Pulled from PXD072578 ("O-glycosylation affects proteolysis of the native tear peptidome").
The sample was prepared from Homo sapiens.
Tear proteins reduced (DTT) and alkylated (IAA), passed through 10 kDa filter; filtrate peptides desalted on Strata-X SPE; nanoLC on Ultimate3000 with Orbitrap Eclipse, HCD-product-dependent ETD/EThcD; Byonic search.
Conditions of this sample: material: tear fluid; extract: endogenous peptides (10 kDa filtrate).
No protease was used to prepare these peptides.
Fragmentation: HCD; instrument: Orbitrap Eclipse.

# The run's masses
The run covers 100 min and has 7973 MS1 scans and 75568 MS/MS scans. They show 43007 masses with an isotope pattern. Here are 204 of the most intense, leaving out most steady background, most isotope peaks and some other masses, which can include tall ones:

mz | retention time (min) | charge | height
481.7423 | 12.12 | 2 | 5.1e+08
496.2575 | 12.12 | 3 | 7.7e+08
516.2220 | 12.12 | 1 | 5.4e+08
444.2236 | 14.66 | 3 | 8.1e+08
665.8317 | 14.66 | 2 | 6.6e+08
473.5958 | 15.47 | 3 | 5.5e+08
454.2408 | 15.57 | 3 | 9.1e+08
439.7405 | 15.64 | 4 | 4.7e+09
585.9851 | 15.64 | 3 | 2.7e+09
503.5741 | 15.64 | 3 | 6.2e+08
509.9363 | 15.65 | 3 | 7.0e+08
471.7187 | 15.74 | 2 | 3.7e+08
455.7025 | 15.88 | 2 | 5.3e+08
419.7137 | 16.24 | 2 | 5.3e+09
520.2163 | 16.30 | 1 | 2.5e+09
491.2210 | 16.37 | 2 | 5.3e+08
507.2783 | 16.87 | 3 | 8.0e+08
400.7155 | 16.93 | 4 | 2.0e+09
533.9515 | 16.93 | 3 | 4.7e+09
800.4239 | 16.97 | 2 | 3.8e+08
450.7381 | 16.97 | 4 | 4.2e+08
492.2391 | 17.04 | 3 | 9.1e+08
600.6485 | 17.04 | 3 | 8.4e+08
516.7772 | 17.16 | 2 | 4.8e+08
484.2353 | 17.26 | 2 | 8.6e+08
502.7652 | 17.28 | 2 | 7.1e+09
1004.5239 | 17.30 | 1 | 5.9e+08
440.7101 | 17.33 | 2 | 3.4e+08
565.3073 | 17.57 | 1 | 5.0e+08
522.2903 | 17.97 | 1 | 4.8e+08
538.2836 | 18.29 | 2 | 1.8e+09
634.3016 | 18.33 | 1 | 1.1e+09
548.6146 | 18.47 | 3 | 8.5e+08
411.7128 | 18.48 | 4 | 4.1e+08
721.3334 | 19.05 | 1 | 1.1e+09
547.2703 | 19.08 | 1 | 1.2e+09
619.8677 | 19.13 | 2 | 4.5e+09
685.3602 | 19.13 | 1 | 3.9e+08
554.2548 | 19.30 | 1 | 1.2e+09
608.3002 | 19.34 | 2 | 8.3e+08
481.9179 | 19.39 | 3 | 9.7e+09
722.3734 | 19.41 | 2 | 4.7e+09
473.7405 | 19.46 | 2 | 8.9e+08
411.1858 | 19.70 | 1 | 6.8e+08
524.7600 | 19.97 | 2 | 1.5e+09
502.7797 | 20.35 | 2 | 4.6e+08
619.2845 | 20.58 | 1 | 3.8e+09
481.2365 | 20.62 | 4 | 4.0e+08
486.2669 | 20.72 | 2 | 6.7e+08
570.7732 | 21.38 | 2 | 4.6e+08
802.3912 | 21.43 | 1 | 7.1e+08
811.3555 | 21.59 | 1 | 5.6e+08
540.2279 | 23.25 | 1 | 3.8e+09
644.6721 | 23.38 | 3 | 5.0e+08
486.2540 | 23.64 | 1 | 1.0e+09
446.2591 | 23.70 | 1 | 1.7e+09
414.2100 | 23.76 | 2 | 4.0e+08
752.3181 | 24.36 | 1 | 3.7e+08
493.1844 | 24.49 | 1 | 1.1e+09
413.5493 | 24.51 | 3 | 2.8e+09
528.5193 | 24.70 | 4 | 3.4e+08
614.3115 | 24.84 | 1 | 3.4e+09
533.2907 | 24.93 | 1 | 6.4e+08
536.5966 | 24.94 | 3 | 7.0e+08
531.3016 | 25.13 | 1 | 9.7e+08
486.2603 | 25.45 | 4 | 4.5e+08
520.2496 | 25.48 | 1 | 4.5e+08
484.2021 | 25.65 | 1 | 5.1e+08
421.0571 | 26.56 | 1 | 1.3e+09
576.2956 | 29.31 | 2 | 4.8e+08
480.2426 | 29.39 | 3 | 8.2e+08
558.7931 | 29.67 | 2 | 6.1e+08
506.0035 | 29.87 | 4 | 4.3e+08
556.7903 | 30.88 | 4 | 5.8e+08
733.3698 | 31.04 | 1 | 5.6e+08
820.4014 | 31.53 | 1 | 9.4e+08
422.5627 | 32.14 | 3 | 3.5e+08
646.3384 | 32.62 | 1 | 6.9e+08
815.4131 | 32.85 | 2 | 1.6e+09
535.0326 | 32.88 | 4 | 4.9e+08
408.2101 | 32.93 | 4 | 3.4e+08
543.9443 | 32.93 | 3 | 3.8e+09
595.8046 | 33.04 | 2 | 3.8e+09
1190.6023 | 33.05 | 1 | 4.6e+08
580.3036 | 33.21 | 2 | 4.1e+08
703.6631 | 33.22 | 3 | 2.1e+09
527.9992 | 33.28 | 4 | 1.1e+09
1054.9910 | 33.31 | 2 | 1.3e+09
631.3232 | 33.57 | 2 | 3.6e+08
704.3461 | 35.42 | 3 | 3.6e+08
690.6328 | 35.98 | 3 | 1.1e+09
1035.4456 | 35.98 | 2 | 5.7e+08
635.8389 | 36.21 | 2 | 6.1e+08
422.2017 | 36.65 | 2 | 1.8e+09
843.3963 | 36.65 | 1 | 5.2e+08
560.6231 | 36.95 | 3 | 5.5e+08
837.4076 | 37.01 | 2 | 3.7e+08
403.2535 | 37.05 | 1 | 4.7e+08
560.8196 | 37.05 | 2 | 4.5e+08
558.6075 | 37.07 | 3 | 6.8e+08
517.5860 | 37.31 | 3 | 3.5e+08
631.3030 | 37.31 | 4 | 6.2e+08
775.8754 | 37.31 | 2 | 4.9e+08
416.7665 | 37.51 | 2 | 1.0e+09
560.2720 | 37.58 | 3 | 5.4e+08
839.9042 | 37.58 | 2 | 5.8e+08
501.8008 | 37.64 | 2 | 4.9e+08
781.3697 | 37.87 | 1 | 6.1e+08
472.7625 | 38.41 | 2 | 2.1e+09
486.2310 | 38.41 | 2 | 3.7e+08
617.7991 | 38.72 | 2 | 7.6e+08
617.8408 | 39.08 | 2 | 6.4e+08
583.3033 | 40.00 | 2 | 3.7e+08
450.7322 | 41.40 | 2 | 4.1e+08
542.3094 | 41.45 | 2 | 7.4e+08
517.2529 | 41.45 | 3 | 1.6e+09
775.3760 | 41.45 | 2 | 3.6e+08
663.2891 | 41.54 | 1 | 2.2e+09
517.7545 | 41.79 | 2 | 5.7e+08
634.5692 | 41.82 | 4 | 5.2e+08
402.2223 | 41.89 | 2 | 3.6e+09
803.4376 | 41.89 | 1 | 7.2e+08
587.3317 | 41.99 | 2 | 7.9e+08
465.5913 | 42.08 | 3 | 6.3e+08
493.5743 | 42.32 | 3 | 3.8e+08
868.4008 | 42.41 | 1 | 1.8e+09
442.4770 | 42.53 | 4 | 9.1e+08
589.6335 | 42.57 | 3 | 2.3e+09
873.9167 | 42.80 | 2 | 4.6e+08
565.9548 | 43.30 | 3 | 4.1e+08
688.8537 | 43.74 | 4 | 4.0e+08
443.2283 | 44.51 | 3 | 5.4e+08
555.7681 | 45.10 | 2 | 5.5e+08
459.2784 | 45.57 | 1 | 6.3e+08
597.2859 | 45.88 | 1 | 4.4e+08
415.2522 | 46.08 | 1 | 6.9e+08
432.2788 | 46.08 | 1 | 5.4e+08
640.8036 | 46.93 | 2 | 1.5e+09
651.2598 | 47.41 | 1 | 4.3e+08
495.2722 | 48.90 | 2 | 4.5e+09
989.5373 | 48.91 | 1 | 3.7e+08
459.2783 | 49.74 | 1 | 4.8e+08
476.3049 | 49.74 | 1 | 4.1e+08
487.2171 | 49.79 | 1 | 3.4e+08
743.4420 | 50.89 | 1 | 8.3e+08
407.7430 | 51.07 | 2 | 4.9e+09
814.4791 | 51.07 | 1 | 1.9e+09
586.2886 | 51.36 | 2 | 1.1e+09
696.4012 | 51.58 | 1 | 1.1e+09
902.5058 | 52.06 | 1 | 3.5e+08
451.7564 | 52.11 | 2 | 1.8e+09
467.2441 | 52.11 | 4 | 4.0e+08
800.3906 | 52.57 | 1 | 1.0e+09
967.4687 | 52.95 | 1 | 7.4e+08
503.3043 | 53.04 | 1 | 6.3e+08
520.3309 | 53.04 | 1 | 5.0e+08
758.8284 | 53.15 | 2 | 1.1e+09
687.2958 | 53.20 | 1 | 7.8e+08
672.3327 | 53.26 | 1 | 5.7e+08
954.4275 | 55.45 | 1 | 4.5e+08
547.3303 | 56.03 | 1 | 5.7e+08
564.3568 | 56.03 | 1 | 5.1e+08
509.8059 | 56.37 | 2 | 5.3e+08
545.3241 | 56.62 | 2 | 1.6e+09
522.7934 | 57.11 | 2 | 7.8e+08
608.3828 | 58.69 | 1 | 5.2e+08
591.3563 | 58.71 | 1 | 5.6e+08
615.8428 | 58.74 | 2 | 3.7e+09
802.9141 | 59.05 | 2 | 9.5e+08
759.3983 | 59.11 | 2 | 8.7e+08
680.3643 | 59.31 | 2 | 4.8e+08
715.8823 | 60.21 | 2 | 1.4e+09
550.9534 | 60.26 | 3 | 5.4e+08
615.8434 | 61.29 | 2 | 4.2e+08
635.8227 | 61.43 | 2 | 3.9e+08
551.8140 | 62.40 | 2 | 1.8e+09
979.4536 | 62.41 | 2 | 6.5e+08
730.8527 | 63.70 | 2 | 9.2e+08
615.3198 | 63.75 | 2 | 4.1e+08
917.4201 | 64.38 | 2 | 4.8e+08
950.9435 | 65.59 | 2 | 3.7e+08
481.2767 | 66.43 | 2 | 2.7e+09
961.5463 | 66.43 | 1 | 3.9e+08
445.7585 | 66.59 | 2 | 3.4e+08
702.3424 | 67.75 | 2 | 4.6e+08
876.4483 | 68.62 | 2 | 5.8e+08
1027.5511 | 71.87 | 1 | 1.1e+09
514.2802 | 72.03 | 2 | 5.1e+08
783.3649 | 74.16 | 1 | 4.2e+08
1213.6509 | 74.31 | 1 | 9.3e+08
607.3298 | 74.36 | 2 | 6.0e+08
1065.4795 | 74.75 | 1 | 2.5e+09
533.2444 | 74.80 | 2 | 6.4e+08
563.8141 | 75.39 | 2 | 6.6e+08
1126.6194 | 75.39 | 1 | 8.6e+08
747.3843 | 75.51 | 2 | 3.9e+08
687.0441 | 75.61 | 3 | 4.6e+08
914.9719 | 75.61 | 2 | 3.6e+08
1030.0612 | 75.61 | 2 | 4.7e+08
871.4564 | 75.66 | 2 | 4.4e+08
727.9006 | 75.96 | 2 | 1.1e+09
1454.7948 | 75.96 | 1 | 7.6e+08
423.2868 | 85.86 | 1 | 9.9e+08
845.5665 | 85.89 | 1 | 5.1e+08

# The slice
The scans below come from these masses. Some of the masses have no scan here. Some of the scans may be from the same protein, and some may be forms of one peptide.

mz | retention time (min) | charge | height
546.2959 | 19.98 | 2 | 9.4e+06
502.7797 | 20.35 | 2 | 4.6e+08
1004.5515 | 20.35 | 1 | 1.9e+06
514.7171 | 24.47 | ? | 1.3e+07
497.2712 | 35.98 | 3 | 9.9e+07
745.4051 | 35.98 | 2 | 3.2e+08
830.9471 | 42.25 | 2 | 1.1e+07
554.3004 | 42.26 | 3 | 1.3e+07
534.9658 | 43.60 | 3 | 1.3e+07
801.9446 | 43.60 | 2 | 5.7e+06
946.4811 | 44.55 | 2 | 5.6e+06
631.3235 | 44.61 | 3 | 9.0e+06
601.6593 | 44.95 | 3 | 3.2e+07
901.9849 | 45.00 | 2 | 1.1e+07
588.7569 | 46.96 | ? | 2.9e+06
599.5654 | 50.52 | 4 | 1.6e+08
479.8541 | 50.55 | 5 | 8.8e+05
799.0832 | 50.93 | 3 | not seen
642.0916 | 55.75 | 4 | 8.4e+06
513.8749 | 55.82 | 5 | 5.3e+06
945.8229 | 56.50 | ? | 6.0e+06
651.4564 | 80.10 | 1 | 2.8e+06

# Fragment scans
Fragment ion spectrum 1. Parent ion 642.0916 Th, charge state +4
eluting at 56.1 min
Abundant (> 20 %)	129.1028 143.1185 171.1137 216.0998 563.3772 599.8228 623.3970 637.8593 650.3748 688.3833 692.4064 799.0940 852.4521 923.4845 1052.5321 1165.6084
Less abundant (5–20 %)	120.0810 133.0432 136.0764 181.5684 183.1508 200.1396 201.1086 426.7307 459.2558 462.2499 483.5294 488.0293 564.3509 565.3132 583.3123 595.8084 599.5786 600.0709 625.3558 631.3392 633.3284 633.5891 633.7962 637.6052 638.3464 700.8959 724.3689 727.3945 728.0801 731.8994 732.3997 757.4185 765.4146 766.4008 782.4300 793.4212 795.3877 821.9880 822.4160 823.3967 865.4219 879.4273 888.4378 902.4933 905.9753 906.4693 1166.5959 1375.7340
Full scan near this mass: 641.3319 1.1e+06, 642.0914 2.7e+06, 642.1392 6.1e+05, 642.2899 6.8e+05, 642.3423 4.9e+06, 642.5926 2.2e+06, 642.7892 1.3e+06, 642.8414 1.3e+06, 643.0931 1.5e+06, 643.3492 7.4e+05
Interpretation: GITNLKKC(cam)STSPLLEAC(cam)EFLRK, 99%
Source protein: Lactotransferrin (LTF, P02788)
Assigned peaks: imm F (120.0810); y1-H2O (129.1028); imm C(cam) (133.0432); a2 (143.1185); b2 (171.1137); y3-NH3++ (200.1396); internal TN (216.0998); y6++ (426.7307); y11+++ (459.2558); y7++ (462.2499); y4 (563.3772); y9++ (583.3123); b11++ (595.8084); y10-NH3++ (631.3392); precursor-H2O++++ (637.6052); precursor-H2O++++ 13C (637.8593); y11++ (688.3833); y5 (692.4064); b13++ (700.8959); y18+++ (727.3945); y12++ (731.8994); y12++ 13C (732.3997); b14++ (757.4185); y19+++ (765.4146); y13++ (782.4300); y20+++ (799.0940); y6 (852.4521); y7-NH3 (906.4693); y7 (923.4845); y8 (1052.5321); y9 (1165.6084); y11 (1375.7340)

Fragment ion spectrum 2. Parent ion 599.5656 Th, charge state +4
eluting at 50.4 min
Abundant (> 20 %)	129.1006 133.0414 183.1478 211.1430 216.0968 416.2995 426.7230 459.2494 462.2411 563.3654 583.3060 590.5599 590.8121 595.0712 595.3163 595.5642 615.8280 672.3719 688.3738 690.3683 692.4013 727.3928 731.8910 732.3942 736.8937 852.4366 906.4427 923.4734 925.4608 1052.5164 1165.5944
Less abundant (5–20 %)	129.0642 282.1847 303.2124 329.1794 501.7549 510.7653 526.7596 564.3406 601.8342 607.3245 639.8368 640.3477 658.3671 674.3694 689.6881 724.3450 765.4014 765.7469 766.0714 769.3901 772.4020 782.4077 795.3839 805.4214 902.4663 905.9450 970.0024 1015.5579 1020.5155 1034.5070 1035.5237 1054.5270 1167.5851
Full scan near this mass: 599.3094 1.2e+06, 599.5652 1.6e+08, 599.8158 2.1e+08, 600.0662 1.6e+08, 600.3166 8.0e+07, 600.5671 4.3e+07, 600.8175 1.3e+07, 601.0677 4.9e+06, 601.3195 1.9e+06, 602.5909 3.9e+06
Against scan 1, the neutral mass is about 170.10 Da lighter. The peaks in common include scan 1's y8, y9, y9++, y11++, y11+++, y12++, y18+++ and y19+++. Shifted by that mass, divided by the ion's charge: that scan's b11++ to 510.7653 (b9++ here), b14++ to 672.3719 (b12++ here).
Interpretation: TNLKKC(cam)STSPLLEAC(cam)EFLRK, 99%
Source protein: Lactotransferrin (LTF, P02788)
Assigned peaks: y1-H2O (129.1006); imm C(cam) (133.0414); internal PL-CO (183.1478); internal PL (211.1430); b2 (216.0968); y4++ (282.1847); y2 (303.2124); b3 (329.1794); y3 (416.2995); y6++ (426.7230); y11+++ (459.2494); y7++ (462.2411); b9-H2O++ (501.7549); b9++ (510.7653); y8++ (526.7596); y4 (563.3654); y9++ (583.3060); precursor-H2O++++ (595.0712); precursor-NH3++++ (595.3163); precursor-NH3++++ 13C (595.5642); b11-NH3++ (607.3245); b11++ (615.8280); y10++ (639.8368); b12++ (672.3719); y11++ (688.3738); y17+++ (689.6881); y5 (692.4013); y18+++ (727.3928); y12++ (731.8910); y12++ 13C (732.3942); b13++ (736.8937); y19+++ (765.4014); b14++ (772.4020); y13++ (782.4077); y6 (852.4366); y15++ (905.9450); y7-NH3 (906.4427); y7 (923.4734); y16++ (970.0024); b9 (1020.5155); y8-H2O (1034.5070); y8 (1052.5164); y9 (1165.5944)

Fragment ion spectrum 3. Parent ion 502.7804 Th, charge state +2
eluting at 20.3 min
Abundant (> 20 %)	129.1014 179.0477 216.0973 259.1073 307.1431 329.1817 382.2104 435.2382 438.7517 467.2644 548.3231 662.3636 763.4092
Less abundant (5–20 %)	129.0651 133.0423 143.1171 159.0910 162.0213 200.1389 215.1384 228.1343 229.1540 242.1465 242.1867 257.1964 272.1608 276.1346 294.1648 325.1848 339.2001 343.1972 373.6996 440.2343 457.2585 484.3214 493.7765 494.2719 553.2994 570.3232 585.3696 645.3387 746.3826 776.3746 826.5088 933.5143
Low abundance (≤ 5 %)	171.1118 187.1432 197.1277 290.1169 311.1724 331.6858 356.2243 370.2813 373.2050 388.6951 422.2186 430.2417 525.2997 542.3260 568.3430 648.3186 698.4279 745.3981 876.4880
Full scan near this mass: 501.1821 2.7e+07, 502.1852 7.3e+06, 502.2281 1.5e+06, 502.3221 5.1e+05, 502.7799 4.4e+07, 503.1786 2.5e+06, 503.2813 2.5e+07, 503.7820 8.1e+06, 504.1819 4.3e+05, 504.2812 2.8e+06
Interpretation: AGITNLKKC(cam), 99%
Source protein: Lactotransferrin (LTF, P02788)
Assigned peaks: b2 (129.0651); imm C(cam) (133.0423); internal GI-CO (143.1171); internal GI (171.1118); y1 (179.0477); internal IT-CO (187.1432); internal IT-H2O (197.1277); internal NL-CO (200.1389); internal IT (215.1384); internal TN (216.0973); internal NL (228.1343); b3 (242.1465); internal LK (242.1867); internal KK (257.1964); internal GIT (272.1608); y2-NH3 (290.1169); y2 (307.1431); internal ITN-H2O (311.1724); b4-H2O (325.1848); internal ITN (329.1817); y5++ (331.6858); b4 (343.1972); internal LKK (370.2813); y6-H2O++ (373.2050); y6-NH3++ (373.6996); y6++ (382.2104); y7-NH3++ (430.2417); y3 (435.2382); y7++ (438.7517); y8++ (467.2644); internal NLKK (484.3214); precursor-H2O++ (493.7765); precursor-NH3++ (494.2719); a6 (542.3260); y4 (548.3231); b6-NH3 (553.2994); b6 (570.3232); y5-NH3 (645.3387); y5 (662.3636); b7 (698.4279); y6-H2O (745.3981); y6-NH3 (746.3826); y6 (763.4092); b8 (826.5088); y7 (876.4880); y8 (933.5143)

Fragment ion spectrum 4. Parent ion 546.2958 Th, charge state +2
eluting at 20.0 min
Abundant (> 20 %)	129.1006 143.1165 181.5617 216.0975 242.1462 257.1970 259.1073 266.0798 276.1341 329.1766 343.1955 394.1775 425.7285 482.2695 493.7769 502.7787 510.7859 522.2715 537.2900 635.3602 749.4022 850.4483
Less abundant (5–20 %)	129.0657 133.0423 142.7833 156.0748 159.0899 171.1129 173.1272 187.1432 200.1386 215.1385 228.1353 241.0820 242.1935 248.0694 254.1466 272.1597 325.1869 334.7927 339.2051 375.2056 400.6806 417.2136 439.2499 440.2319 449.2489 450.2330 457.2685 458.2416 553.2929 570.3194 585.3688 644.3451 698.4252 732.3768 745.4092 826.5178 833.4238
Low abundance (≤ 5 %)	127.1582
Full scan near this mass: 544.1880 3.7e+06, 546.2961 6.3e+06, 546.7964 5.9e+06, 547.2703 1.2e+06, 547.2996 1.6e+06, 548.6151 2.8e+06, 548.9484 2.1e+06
Against scan 3, this peptide measures about 87.03 Da heavier. Recurring here: that scan's b2, b3, b4, b6, b7 and b8. Moved by the same mass: scan 3's y1 to 266.0798 (y2 here), y2 to 394.1775 (y3 here), y3 to 522.2715 (y4 here), y4 to 635.3602 (y5 here), y5 to 749.4022 (y6 here).
Interpretation: AGITNLKKC(cam)S, 99%
Source protein: Lactotransferrin (LTF, P02788)
Assigned peaks: b2 (129.0657); imm C(cam) (133.0423); internal GI (171.1129); internal IT-CO (187.1432); internal NL-CO (200.1386); internal IT (215.1385); internal TN (216.0975); internal NL (228.1353); b3 (242.1462); y2-H2O (248.0694); internal KK (257.1970); y2 (266.0798); internal GIT (272.1597); b4-H2O (325.1869); b4 (343.1955); y6++ (375.2056); y3 (394.1775); y7-NH3++ (417.2136); y7++ (425.7285); y8++ (482.2695); b9++ (493.7769); y9++ (510.7859); y4 (522.2715); precursor-H2O++ (537.2900); b6-NH3 (553.2929); b6 (570.3194); y5 (635.3602); b7 (698.4252); y6-NH3 (732.3768); y6 (749.4022); b8 (826.5178); y7-NH3 (833.4238); y7 (850.4483)

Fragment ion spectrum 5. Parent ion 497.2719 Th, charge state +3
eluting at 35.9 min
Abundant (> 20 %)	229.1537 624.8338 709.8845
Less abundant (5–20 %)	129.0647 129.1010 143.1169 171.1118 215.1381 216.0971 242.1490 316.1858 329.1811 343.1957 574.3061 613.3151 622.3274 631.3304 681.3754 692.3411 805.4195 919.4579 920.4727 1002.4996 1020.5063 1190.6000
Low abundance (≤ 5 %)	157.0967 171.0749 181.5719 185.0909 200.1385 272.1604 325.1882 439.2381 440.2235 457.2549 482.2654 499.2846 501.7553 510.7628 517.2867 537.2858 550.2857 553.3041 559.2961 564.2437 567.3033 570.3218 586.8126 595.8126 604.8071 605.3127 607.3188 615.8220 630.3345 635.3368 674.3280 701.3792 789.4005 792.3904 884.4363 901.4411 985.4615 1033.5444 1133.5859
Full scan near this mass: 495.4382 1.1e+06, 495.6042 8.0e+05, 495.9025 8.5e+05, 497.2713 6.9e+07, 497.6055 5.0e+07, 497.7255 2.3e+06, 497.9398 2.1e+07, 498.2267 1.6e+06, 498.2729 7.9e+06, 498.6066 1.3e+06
Relative to scan 4, this peptide measures about 398.22 Da heavier. Recurring here: that scan's b2, b3, b4 and b6. Shifted by that mass, divided by the ion's charge: scan 4's y3 to 792.3904 (y7 here), y4 to 920.4727 (y8 here), y6++ to 574.3061 (y10++ here), y7++ to 624.8338 (y11++ here), y8++ to 681.3754 (y12++ here).
Interpretation: AGITNLKKC(cam)STSPL, 99%
Source protein: Lactotransferrin (LTF, P02788)
Assigned peaks: b2 (129.0647); internal GI-CO (143.1169); internal SP-CO (157.0967); internal GI (171.1118); internal SP (185.0909); internal IT (215.1381); internal TN (216.0971); y2 (229.1537); b3 (242.1490); internal GIT (272.1604); y3 (316.1858); b4-H2O (325.1882); internal ITN (329.1811); b4 (343.1957); y9++ (517.2867); b10++ (537.2858); b6 (570.3218); y10++ (574.3061); y11-H2O++ (615.8220); b12-H2O++ (622.3274); y11++ (624.8338); b12++ (631.3304); y12++ (681.3754); y13-NH3++ (701.3792); y13++ (709.8845); y7 (792.3904); y8 (920.4727)

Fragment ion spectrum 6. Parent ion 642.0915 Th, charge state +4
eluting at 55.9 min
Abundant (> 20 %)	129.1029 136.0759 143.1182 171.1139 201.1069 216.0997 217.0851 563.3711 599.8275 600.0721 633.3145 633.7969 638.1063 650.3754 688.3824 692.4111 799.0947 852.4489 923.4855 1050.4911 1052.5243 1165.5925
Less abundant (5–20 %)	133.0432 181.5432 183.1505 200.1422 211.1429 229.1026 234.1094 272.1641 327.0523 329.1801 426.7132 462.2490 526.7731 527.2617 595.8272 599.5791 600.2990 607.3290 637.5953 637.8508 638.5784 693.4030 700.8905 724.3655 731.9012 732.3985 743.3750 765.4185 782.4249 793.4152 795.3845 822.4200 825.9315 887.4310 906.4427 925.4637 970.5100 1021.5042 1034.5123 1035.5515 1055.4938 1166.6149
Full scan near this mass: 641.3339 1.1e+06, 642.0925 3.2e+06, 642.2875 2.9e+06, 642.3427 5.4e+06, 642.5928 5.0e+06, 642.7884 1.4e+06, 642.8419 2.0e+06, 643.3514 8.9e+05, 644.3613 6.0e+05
Same precursor as scan 1 and at about the same time. Shared peaks include that scan's y7++, y8, y9, y11++, y12++, y13++, y19+++ and y20+++.
Interpretation: GITNLKKC(cam)STSPLLEAC(cam)EFLRK, 99%
Source protein: Lactotransferrin (LTF, P02788)
Assigned peaks: y1-H2O (129.1029); imm C(cam) (133.0432); a2 (143.1182); b2 (171.1139); y3-NH3++ (200.1422); internal TN (216.0997); b3 (272.1641); y7++ (462.2490); y8++ (526.7731); y4 (563.3711); b11++ (595.8272); precursor-H2O++++ (637.5953); precursor-NH3++++ (637.8508); precursor-NH3++++ 13C (638.1063); y11++ (688.3824); y5 (692.4111); b13++ (700.8905); y12++ (731.9012); y12++ 13C (732.3985); y19+++ (765.4185); y13++ (782.4249); y20+++ (799.0947); y14++ (825.9315); y6 (852.4489); y7-NH3 (906.4427); y7 (923.4855); y8-H2O (1034.5123); y8 (1052.5243); y9 (1165.5925)

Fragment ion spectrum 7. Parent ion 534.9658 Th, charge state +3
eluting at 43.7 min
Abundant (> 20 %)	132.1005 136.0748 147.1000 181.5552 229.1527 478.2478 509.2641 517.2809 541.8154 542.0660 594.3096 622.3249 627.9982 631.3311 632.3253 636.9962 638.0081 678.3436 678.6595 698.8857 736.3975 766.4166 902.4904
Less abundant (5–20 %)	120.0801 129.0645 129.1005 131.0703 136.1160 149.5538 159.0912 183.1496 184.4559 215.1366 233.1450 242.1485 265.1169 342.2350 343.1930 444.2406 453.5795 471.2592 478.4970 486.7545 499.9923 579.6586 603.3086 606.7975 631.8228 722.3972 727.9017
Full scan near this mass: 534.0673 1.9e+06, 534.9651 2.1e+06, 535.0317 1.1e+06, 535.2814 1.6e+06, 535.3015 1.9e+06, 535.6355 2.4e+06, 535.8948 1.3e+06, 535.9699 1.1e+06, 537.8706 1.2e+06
Against scan 5, this peptide measures about 113.08 Da heavier. Shared peaks include scan 5's b2, b3, b4 and b12++. Moved by the same mass, divided by the ion's charge: that scan's y2 to 342.2350 (y3 here), y13++ to 766.4166 (y14++ here).
Interpretation: AGITNLKKC(cam)STSPLL, 99%
Source protein: Lactotransferrin (LTF, P02788)
Assigned peaks: b2 (129.0645); y1 (132.1005); b3 (242.1485); y3 (342.2350); b4 (343.1930); y8-H2O++ (444.2406); y9++ (517.2809); b12-H2O++ (622.3249); b12++ (631.3311); b14++ (736.3975); y14++ (766.4166)

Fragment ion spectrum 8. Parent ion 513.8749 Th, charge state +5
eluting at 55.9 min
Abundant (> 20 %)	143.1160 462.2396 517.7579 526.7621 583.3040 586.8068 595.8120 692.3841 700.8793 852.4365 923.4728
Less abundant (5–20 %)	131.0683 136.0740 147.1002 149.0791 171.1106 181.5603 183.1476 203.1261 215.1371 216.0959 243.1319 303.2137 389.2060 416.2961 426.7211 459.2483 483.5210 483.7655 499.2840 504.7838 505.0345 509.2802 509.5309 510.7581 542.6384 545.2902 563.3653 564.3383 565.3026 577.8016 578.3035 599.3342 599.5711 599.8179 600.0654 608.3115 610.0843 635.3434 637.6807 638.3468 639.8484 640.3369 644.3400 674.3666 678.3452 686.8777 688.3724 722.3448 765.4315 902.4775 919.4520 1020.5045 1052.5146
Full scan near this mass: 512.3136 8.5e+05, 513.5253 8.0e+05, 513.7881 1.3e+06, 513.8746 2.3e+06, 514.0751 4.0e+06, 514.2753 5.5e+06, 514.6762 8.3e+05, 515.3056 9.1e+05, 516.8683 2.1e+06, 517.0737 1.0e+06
Same neutral mass as scan 1, at another charge and at about the same time. Recurring here: that scan's y6, y6++, y7, y7++, y8, y9++, y11++ and y11+++.
Interpretation: GITNLKKC(cam)STSPLLEAC(cam)EFLRK, 99%
Source protein: Lactotransferrin (LTF, P02788)
Assigned peaks: a2 (143.1160); b2 (171.1106); internal IT (215.1371); internal TN (216.0959); internal LE (243.1319); y2 (303.2137); y9+++ (389.2060); y3 (416.2961); y6++ (426.7211); y11+++ (459.2483); y7++ (462.2396); b5 (499.2840); y8-H2O++ (517.7579); y8++ (526.7621); y4 (563.3653); y9++ (583.3040); b11-H2O++ (586.8068); b11++ (595.8120); y10++ (639.8484); b12++ (644.3400); y11++ (688.3724); b13++ (700.8793); y6 (852.4365); y7 (923.4728); y8 (1052.5146)

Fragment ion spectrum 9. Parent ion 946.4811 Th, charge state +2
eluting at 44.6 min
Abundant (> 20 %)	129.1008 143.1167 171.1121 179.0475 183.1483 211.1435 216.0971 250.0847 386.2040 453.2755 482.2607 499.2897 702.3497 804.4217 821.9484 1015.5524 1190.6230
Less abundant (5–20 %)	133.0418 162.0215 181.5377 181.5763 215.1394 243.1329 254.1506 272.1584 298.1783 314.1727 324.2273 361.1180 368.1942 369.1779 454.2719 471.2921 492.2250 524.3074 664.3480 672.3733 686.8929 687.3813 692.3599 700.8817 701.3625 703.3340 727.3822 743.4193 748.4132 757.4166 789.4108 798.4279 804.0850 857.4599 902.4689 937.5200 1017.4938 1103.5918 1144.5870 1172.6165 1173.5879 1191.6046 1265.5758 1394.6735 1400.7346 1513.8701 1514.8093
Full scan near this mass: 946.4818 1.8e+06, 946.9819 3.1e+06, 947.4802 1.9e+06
Against scan 6, the neutral mass is about 673.39 Da lighter. The peaks in common include that scan's b2, b3 and b13++.
Interpretation: GITNLKKC(cam)STSPLLEAC(cam), 99%
Source protein: Lactotransferrin (LTF, P02788)
Assigned peaks: imm C(cam) (133.0418); a2 (143.1167); b2 (171.1121); y1 (179.0475); internal PL-CO (183.1483); internal PL (211.1435); internal IT (215.1394); internal TN (216.0971); internal LE (243.1329); y2 (250.0847); b3-H2O (254.1506); b3 (272.1584); internal LEA (314.1727); internal PLL (324.2273); y3-H2O (361.1180); b4-H2O (368.1942); b4-NH3 (369.1779); b4 (386.2040); a5 (471.2921); b5-NH3 (482.2607); b5 (499.2897); internal PLLEA (524.3074); b13-NH3++ (692.3599); b13++ (700.8817); y6 (702.3497); b14-H2O++ (748.4132); b14++ (757.4166); b15++ (821.9484); b16++ (857.4599); b10 (1103.5918); b11-H2O (1172.6165); b11-NH3 (1173.5879); b11 (1190.6230); y11 (1265.5758); b13 (1400.7346); b14 (1513.8701)

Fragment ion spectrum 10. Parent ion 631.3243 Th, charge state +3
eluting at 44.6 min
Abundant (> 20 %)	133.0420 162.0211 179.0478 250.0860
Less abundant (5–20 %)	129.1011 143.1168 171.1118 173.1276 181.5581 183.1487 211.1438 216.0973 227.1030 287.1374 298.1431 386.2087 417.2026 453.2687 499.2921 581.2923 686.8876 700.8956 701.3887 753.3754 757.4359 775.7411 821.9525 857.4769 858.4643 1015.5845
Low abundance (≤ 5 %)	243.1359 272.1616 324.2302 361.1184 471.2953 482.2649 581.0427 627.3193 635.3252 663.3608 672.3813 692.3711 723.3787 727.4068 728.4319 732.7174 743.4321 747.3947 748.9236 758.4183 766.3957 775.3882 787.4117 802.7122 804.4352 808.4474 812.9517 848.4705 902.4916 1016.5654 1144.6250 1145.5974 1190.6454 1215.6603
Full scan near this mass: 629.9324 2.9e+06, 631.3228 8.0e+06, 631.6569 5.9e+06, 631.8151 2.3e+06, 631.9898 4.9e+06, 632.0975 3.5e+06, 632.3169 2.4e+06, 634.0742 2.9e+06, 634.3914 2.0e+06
Same neutral mass as scan 9, at another charge and at about the same time. Recurring here: scan 9's b4, b5, b11, b13++, b15++, b16++, y1 and y2.
Interpretation: GITNLKKC(cam)STSPLLEAC(cam), 99%
Source protein: Lactotransferrin (LTF, P02788)
Assigned peaks: a2 (143.1168); b2 (171.1118); y1 (179.0478); internal PL (211.1438); internal LE (243.1359); y2 (250.0860); b3 (272.1616); internal PLL (324.2302); y3-H2O (361.1184); b4 (386.2087); a5 (471.2953); b5-NH3 (482.2649); b5 (499.2921); b12-H2O++ (635.3252); b13-NH3++ (692.3711); b13++ (700.8956); b14-NH3++ (748.9236); b14++ (757.4359); b15-H2O++ (812.9517); b15++ (821.9525); b16-H2O++ (848.4705); b16++ (857.4769); b11 (1190.6454)

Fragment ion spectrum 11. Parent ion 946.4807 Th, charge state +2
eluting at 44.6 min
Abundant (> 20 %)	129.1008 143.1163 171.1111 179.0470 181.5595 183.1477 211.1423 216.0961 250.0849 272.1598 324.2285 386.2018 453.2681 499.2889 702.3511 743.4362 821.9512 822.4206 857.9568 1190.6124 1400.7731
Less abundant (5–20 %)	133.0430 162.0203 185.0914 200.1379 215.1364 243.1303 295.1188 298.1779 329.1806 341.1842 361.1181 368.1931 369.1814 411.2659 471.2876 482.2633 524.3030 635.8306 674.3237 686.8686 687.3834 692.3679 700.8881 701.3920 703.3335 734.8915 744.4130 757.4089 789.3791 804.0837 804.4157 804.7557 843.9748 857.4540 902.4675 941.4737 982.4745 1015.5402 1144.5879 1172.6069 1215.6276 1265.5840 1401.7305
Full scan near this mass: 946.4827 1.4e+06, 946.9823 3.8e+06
The same precursor as scan 9 and at about the same time. Recurring here: that scan's b13++, b14++, b15++, b16++, y1, y2, y6 and y11.
Interpretation: GITNLKKC(cam)STSPLLEAC(cam), 99%
Source protein: Lactotransferrin (LTF, P02788)
Assigned peaks: imm C(cam) (133.0430); a2 (143.1163); b2 (171.1111); y1 (179.0470); internal PL-CO (183.1477); internal SP (185.0914); internal PL (211.1423); internal IT (215.1364); internal TN (216.0961); y2 (250.0849); b3 (272.1598); internal SPL (298.1779); internal PLL (324.2285); internal ITN (329.1806); y3-H2O (361.1181); b4-H2O (368.1931); b4-NH3 (369.1814); b4 (386.2018); internal PLLE (453.2681); a5 (471.2876); b5-NH3 (482.2633); b5 (499.2889); internal PLLEA (524.3030); b12-NH3++ (635.8306); b13-NH3++ (692.3679); b13++ (700.8881); b13++ 13C (701.3920); y6 (702.3511); b14++ (757.4089); y7 (789.3791); b15++ (821.9512); b16++ (857.4540); b16++ 13C (857.9568); b11-H2O (1172.6069); b11 (1190.6124); y11 (1265.5840); b13 (1400.7731)

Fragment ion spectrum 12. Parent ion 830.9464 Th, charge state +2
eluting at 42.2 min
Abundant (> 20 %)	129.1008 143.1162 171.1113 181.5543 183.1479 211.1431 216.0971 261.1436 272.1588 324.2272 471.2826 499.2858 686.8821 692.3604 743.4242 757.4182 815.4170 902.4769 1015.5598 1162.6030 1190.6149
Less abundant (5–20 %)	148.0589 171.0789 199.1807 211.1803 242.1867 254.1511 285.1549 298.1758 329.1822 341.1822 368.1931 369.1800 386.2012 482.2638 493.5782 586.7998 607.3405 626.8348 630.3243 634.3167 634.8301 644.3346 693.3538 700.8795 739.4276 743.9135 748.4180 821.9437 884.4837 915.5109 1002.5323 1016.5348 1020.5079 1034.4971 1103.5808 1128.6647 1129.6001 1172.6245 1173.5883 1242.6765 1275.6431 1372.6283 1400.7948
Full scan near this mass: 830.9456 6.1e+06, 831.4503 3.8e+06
Relative to scan 11, the neutral mass is about 231.07 Da lighter. Recurring here: scan 11's b2, b3, b4, b5, b11, b13++ and b14++. Shifted by that mass: that scan's y6 to 471.2826 (y4 here), y11 to 1034.4971 (y9 here).
Interpretation: GITNLKKC(cam)STSPLLE, 99%
Source protein: Lactotransferrin (LTF, P02788)
Assigned peaks: a2 (143.1162); y1 (148.0589); b2 (171.1113); internal PL-CO (183.1479); internal PL (211.1431); internal TN (216.0971); internal LK (242.1867); b3-H2O (254.1511); y2 (261.1436); b3 (272.1588); internal SPL (298.1758); internal PLL (324.2272); internal ITN (329.1822); b4-H2O (368.1931); b4-NH3 (369.1800); b4 (386.2012); y4 (471.2826); b5-NH3 (482.2638); b5 (499.2858); b11-H2O++ (586.7998); b12++ (644.3346); b13-NH3++ (692.3604); b13++ (700.8795); b14-H2O++ (748.4180); b14++ (757.4182); precursor-H2O++ (821.9437); b8 (915.5109); b9 (1002.5323); y9 (1034.4971); b10 (1103.5808); y10 (1162.6030); b11-NH3 (1173.5883); b11 (1190.6149)

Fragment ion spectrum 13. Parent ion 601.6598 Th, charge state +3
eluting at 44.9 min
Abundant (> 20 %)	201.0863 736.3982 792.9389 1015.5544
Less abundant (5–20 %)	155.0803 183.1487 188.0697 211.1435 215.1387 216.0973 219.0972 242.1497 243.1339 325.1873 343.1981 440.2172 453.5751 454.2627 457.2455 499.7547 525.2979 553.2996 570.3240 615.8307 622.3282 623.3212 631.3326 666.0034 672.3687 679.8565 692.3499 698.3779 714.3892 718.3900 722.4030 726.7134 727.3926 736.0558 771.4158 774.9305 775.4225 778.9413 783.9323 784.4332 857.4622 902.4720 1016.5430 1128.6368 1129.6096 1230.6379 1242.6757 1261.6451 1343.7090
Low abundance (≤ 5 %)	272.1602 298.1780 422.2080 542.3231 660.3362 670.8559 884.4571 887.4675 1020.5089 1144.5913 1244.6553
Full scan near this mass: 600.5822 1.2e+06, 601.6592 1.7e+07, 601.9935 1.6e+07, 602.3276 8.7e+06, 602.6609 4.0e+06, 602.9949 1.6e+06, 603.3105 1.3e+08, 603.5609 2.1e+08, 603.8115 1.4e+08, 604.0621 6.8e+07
Against scan 7, the neutral mass is about 200.08 Da heavier. Recurring here: scan 7's b3, b4, b12++ and b14++. Moved by the same mass: that scan's y3 to 542.3231 (y5 here).
Interpretation: AGITNLKKC(cam)STSPLLEA, 99%
Source protein: Lactotransferrin (LTF, P02788)
Assigned peaks: internal PL-CO (183.1487); y2-H2O (201.0863); internal PL (211.1435); internal IT (215.1387); internal TN (216.0973); y2 (219.0972); b3 (242.1497); internal LE (243.1339); internal GIT (272.1602); internal SPL (298.1780); b4-H2O (325.1873); b4 (343.1981); b5-NH3 (440.2172); b5 (457.2455); y5 (542.3231); b6-NH3 (553.2996); b6 (570.3240); b12-H2O++ (622.3282); b12++ (631.3326); b13-H2O++ (670.8559); b13++ (679.8565); b14-H2O++ (727.3926); b14++ (736.3982); b15-H2O++ (783.9323); b15-NH3++ (784.4332); b15++ (792.9389); b16++ (857.4622); b12 (1261.6451)

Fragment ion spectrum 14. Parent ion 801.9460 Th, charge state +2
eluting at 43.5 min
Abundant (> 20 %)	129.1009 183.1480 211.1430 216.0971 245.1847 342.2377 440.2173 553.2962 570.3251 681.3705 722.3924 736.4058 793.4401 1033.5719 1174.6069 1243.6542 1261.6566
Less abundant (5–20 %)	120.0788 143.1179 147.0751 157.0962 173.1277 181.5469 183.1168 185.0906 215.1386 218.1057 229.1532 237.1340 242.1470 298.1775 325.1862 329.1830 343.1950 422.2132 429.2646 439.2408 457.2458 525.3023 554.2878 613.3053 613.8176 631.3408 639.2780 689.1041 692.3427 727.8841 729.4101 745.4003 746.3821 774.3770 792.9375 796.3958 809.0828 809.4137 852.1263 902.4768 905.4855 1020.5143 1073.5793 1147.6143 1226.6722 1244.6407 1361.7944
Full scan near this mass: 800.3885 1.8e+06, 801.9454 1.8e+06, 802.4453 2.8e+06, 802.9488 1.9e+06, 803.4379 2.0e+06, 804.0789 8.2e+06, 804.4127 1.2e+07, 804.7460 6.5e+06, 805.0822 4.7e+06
Same neutral mass as scan 7, in a different charge state and at about the same time. Shared peaks include scan 7's b3, b4, b12++, b14++ and y3.
Interpretation: AGITNLKKC(cam)STSPLL, 99%
Source protein: Lactotransferrin (LTF, P02788)
Assigned peaks: internal SP-CO (157.0962); internal PL-CO (183.1480); internal SP (185.0906); internal PL (211.1430); internal IT (215.1386); internal TN (216.0971); b3 (242.1470); y2 (245.1847); internal SPL (298.1775); b4-H2O (325.1862); internal ITN (329.1830); y3 (342.2377); b4 (343.1950); y4 (429.2646); b5-NH3 (440.2173); b5 (457.2458); b6-NH3 (553.2962); b6 (570.3251); b12++ (631.3408); y12++ (681.3705); b14-NH3++ (727.8841); y13-NH3++ (729.4101); b14++ (736.4058); precursor-H2O++ (792.9375); precursor-NH3++ (793.4401); y8 (905.4855); y9 (1033.5719); b10 (1073.5793); b11 (1174.6069); b12-H2O (1243.6542); b12-NH3 (1244.6407); b12 (1261.6566)

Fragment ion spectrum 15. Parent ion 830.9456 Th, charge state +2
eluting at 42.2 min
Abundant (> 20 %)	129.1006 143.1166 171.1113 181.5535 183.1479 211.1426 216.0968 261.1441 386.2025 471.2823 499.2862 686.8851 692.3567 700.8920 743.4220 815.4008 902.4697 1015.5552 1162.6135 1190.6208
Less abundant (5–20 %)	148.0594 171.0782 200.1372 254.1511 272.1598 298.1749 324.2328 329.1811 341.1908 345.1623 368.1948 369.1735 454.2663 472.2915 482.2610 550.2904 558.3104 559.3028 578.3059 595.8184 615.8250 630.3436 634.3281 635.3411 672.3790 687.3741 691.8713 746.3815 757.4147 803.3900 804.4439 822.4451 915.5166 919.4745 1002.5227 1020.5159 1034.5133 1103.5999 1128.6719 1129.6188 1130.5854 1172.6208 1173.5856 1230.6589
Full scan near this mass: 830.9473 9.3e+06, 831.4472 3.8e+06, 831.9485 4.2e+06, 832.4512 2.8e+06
Same precursor as scan 12 and at about the same time. Recurring here: scan 12's b11, b13++, b14++, y1, y2, y4, y9 and y10.
Interpretation: GITNLKKC(cam)STSPLLE, 99%
Source protein: Lactotransferrin (LTF, P02788)
Assigned peaks: a2 (143.1166); y1 (148.0594); b2 (171.1113); internal PL-CO (183.1479); internal PL (211.1426); internal TN (216.0968); b3-H2O (254.1511); y2 (261.1441); b3 (272.1598); internal SPL (298.1749); internal ITN (329.1811); b4-H2O (368.1948); b4-NH3 (369.1735); b4 (386.2025); y4 (471.2823); b5-NH3 (482.2610); b5 (499.2862); y5 (558.3104); b11++ (595.8184); b12-H2O++ (635.3411); b13-H2O++ (691.8713); b13-NH3++ (692.3567); b13++ (700.8920); y7 (746.3815); b14++ (757.4147); precursor-NH3++ (822.4451); b8 (915.5166); b9 (1002.5227); y9 (1034.5133); b10 (1103.5999); y10 (1162.6135); b11-H2O (1172.6208); b11-NH3 (1173.5856); b11 (1190.6208)

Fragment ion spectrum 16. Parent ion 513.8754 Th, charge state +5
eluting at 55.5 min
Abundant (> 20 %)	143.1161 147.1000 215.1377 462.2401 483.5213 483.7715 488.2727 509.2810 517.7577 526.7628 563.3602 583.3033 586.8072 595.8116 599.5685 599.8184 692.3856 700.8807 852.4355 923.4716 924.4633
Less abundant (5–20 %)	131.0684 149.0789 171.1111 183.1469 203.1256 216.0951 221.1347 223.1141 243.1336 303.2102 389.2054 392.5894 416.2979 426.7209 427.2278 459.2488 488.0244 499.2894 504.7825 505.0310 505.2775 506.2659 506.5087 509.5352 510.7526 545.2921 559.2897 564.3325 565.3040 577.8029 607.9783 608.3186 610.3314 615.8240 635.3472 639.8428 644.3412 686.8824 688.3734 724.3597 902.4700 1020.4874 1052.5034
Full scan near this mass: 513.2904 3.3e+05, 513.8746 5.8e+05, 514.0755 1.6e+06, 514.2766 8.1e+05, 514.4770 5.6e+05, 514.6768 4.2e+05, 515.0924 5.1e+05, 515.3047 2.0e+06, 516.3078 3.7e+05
The same precursor as scan 8 and at about the same time. Shared peaks include scan 8's y7++, y8, y8++, y9++, y9+++, y10++, y11++ and y11+++.
Interpretation: GITNLKKC(cam)STSPLLEAC(cam)EFLRK, 99%
Source protein: Lactotransferrin (LTF, P02788)
Assigned peaks: a2 (143.1161); b2 (171.1111); internal IT (215.1377); internal TN (216.0951); internal LE (243.1336); y2 (303.2102); y9+++ (389.2054); y3 (416.2979); y6++ (426.7209); y11+++ (459.2488); y7++ (462.2401); b5 (499.2894); b14+++ (505.2775); y8-H2O++ (517.7577); y8++ (526.7628); y4 (563.3602); y9++ (583.3033); b11-H2O++ (586.8072); b11++ (595.8116); y10++ (639.8428); b12++ (644.3412); y11++ (688.3734); b13++ (700.8807); y6 (852.4355); y7 (923.4716); y8 (1052.5034)

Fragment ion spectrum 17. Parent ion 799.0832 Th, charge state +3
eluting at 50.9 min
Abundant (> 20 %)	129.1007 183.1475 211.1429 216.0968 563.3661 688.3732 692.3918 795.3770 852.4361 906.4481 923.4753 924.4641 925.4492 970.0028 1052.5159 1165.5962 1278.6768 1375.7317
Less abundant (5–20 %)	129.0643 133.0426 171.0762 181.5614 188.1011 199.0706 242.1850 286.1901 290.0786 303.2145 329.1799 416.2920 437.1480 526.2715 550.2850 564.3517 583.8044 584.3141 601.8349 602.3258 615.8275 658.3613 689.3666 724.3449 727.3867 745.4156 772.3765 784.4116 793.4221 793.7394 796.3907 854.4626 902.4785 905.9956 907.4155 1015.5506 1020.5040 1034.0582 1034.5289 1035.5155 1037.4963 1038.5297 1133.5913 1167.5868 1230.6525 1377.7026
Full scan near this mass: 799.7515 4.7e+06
Same neutral mass as scan 2, at another charge. The peaks in common include that scan's y3, y4, y6, y7, y8, y9, y11++ and y16++.
Interpretation: TNLKKC(cam)STSPLLEAC(cam)EFLRK, 99%
Source protein: Lactotransferrin (LTF, P02788)
Assigned peaks: y1-H2O (129.1007); imm C(cam) (133.0426); internal PL-CO (183.1475); a2 (188.1011); b2-NH3 (199.0706); internal PL (211.1429); b2 (216.0968); internal LK (242.1850); y2-NH3 (286.1901); internal C(cam)E (290.0786); y2 (303.2145); b3 (329.1799); y3 (416.2920); internal C(cam)EF (437.1480); b10-H2O++ (550.2850); y4 (563.3661); b11++ (615.8275); y11++ (688.3732); b6-H2O (727.3867); b6 (745.4156); precursor-NH3+++ (793.4221); y6 (852.4361); y7-NH3 (906.4481); y7 (923.4753); y16++ (970.0028); b9 (1020.5040); y8 (1052.5159); y9 (1165.5962); b11 (1230.6525); y10 (1278.6768); y11 (1375.7317)

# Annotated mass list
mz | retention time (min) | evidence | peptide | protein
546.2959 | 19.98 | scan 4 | AGITNLKKC(cam)S | LTF
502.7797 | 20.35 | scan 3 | AGITNLKKC(cam) | LTF
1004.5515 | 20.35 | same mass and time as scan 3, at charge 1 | AGITNLKKC(cam) | LTF
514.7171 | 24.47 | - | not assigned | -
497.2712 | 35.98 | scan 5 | AGITNLKKC(cam)STSPL | LTF
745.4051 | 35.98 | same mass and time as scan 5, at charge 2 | AGITNLKKC(cam)STSPL | LTF
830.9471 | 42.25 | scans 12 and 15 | GITNLKKC(cam)STSPLLE | LTF
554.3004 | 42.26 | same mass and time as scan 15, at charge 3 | GITNLKKC(cam)STSPLLE | LTF
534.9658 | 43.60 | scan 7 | AGITNLKKC(cam)STSPLL | LTF
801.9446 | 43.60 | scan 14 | AGITNLKKC(cam)STSPLL | LTF
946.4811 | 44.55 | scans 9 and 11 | GITNLKKC(cam)STSPLLEAC(cam) | LTF
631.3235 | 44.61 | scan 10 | GITNLKKC(cam)STSPLLEAC(cam) | LTF
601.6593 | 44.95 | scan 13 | AGITNLKKC(cam)STSPLLEA | LTF
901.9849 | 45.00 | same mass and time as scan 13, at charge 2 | AGITNLKKC(cam)STSPLLEA | LTF
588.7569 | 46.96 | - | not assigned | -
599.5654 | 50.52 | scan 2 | TNLKKC(cam)STSPLLEAC(cam)EFLRK | LTF
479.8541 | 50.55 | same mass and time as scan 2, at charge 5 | TNLKKC(cam)STSPLLEAC(cam)EFLRK | LTF
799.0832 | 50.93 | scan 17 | TNLKKC(cam)STSPLLEAC(cam)EFLRK | LTF
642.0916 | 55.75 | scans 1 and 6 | GITNLKKC(cam)STSPLLEAC(cam)EFLRK | LTF
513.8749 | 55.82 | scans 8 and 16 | GITNLKKC(cam)STSPLLEAC(cam)EFLRK | LTF
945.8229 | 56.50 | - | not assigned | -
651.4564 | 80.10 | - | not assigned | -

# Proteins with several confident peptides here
- Scans 1, 2, 3, 4, 5, 6, 7, 8, 9, 10, 11, 12, 13, 14, 15, 16 and 17: 9 peptides of Lactotransferrin (LTF, P02788). These scans cover residues 688-710 of its 710 residues.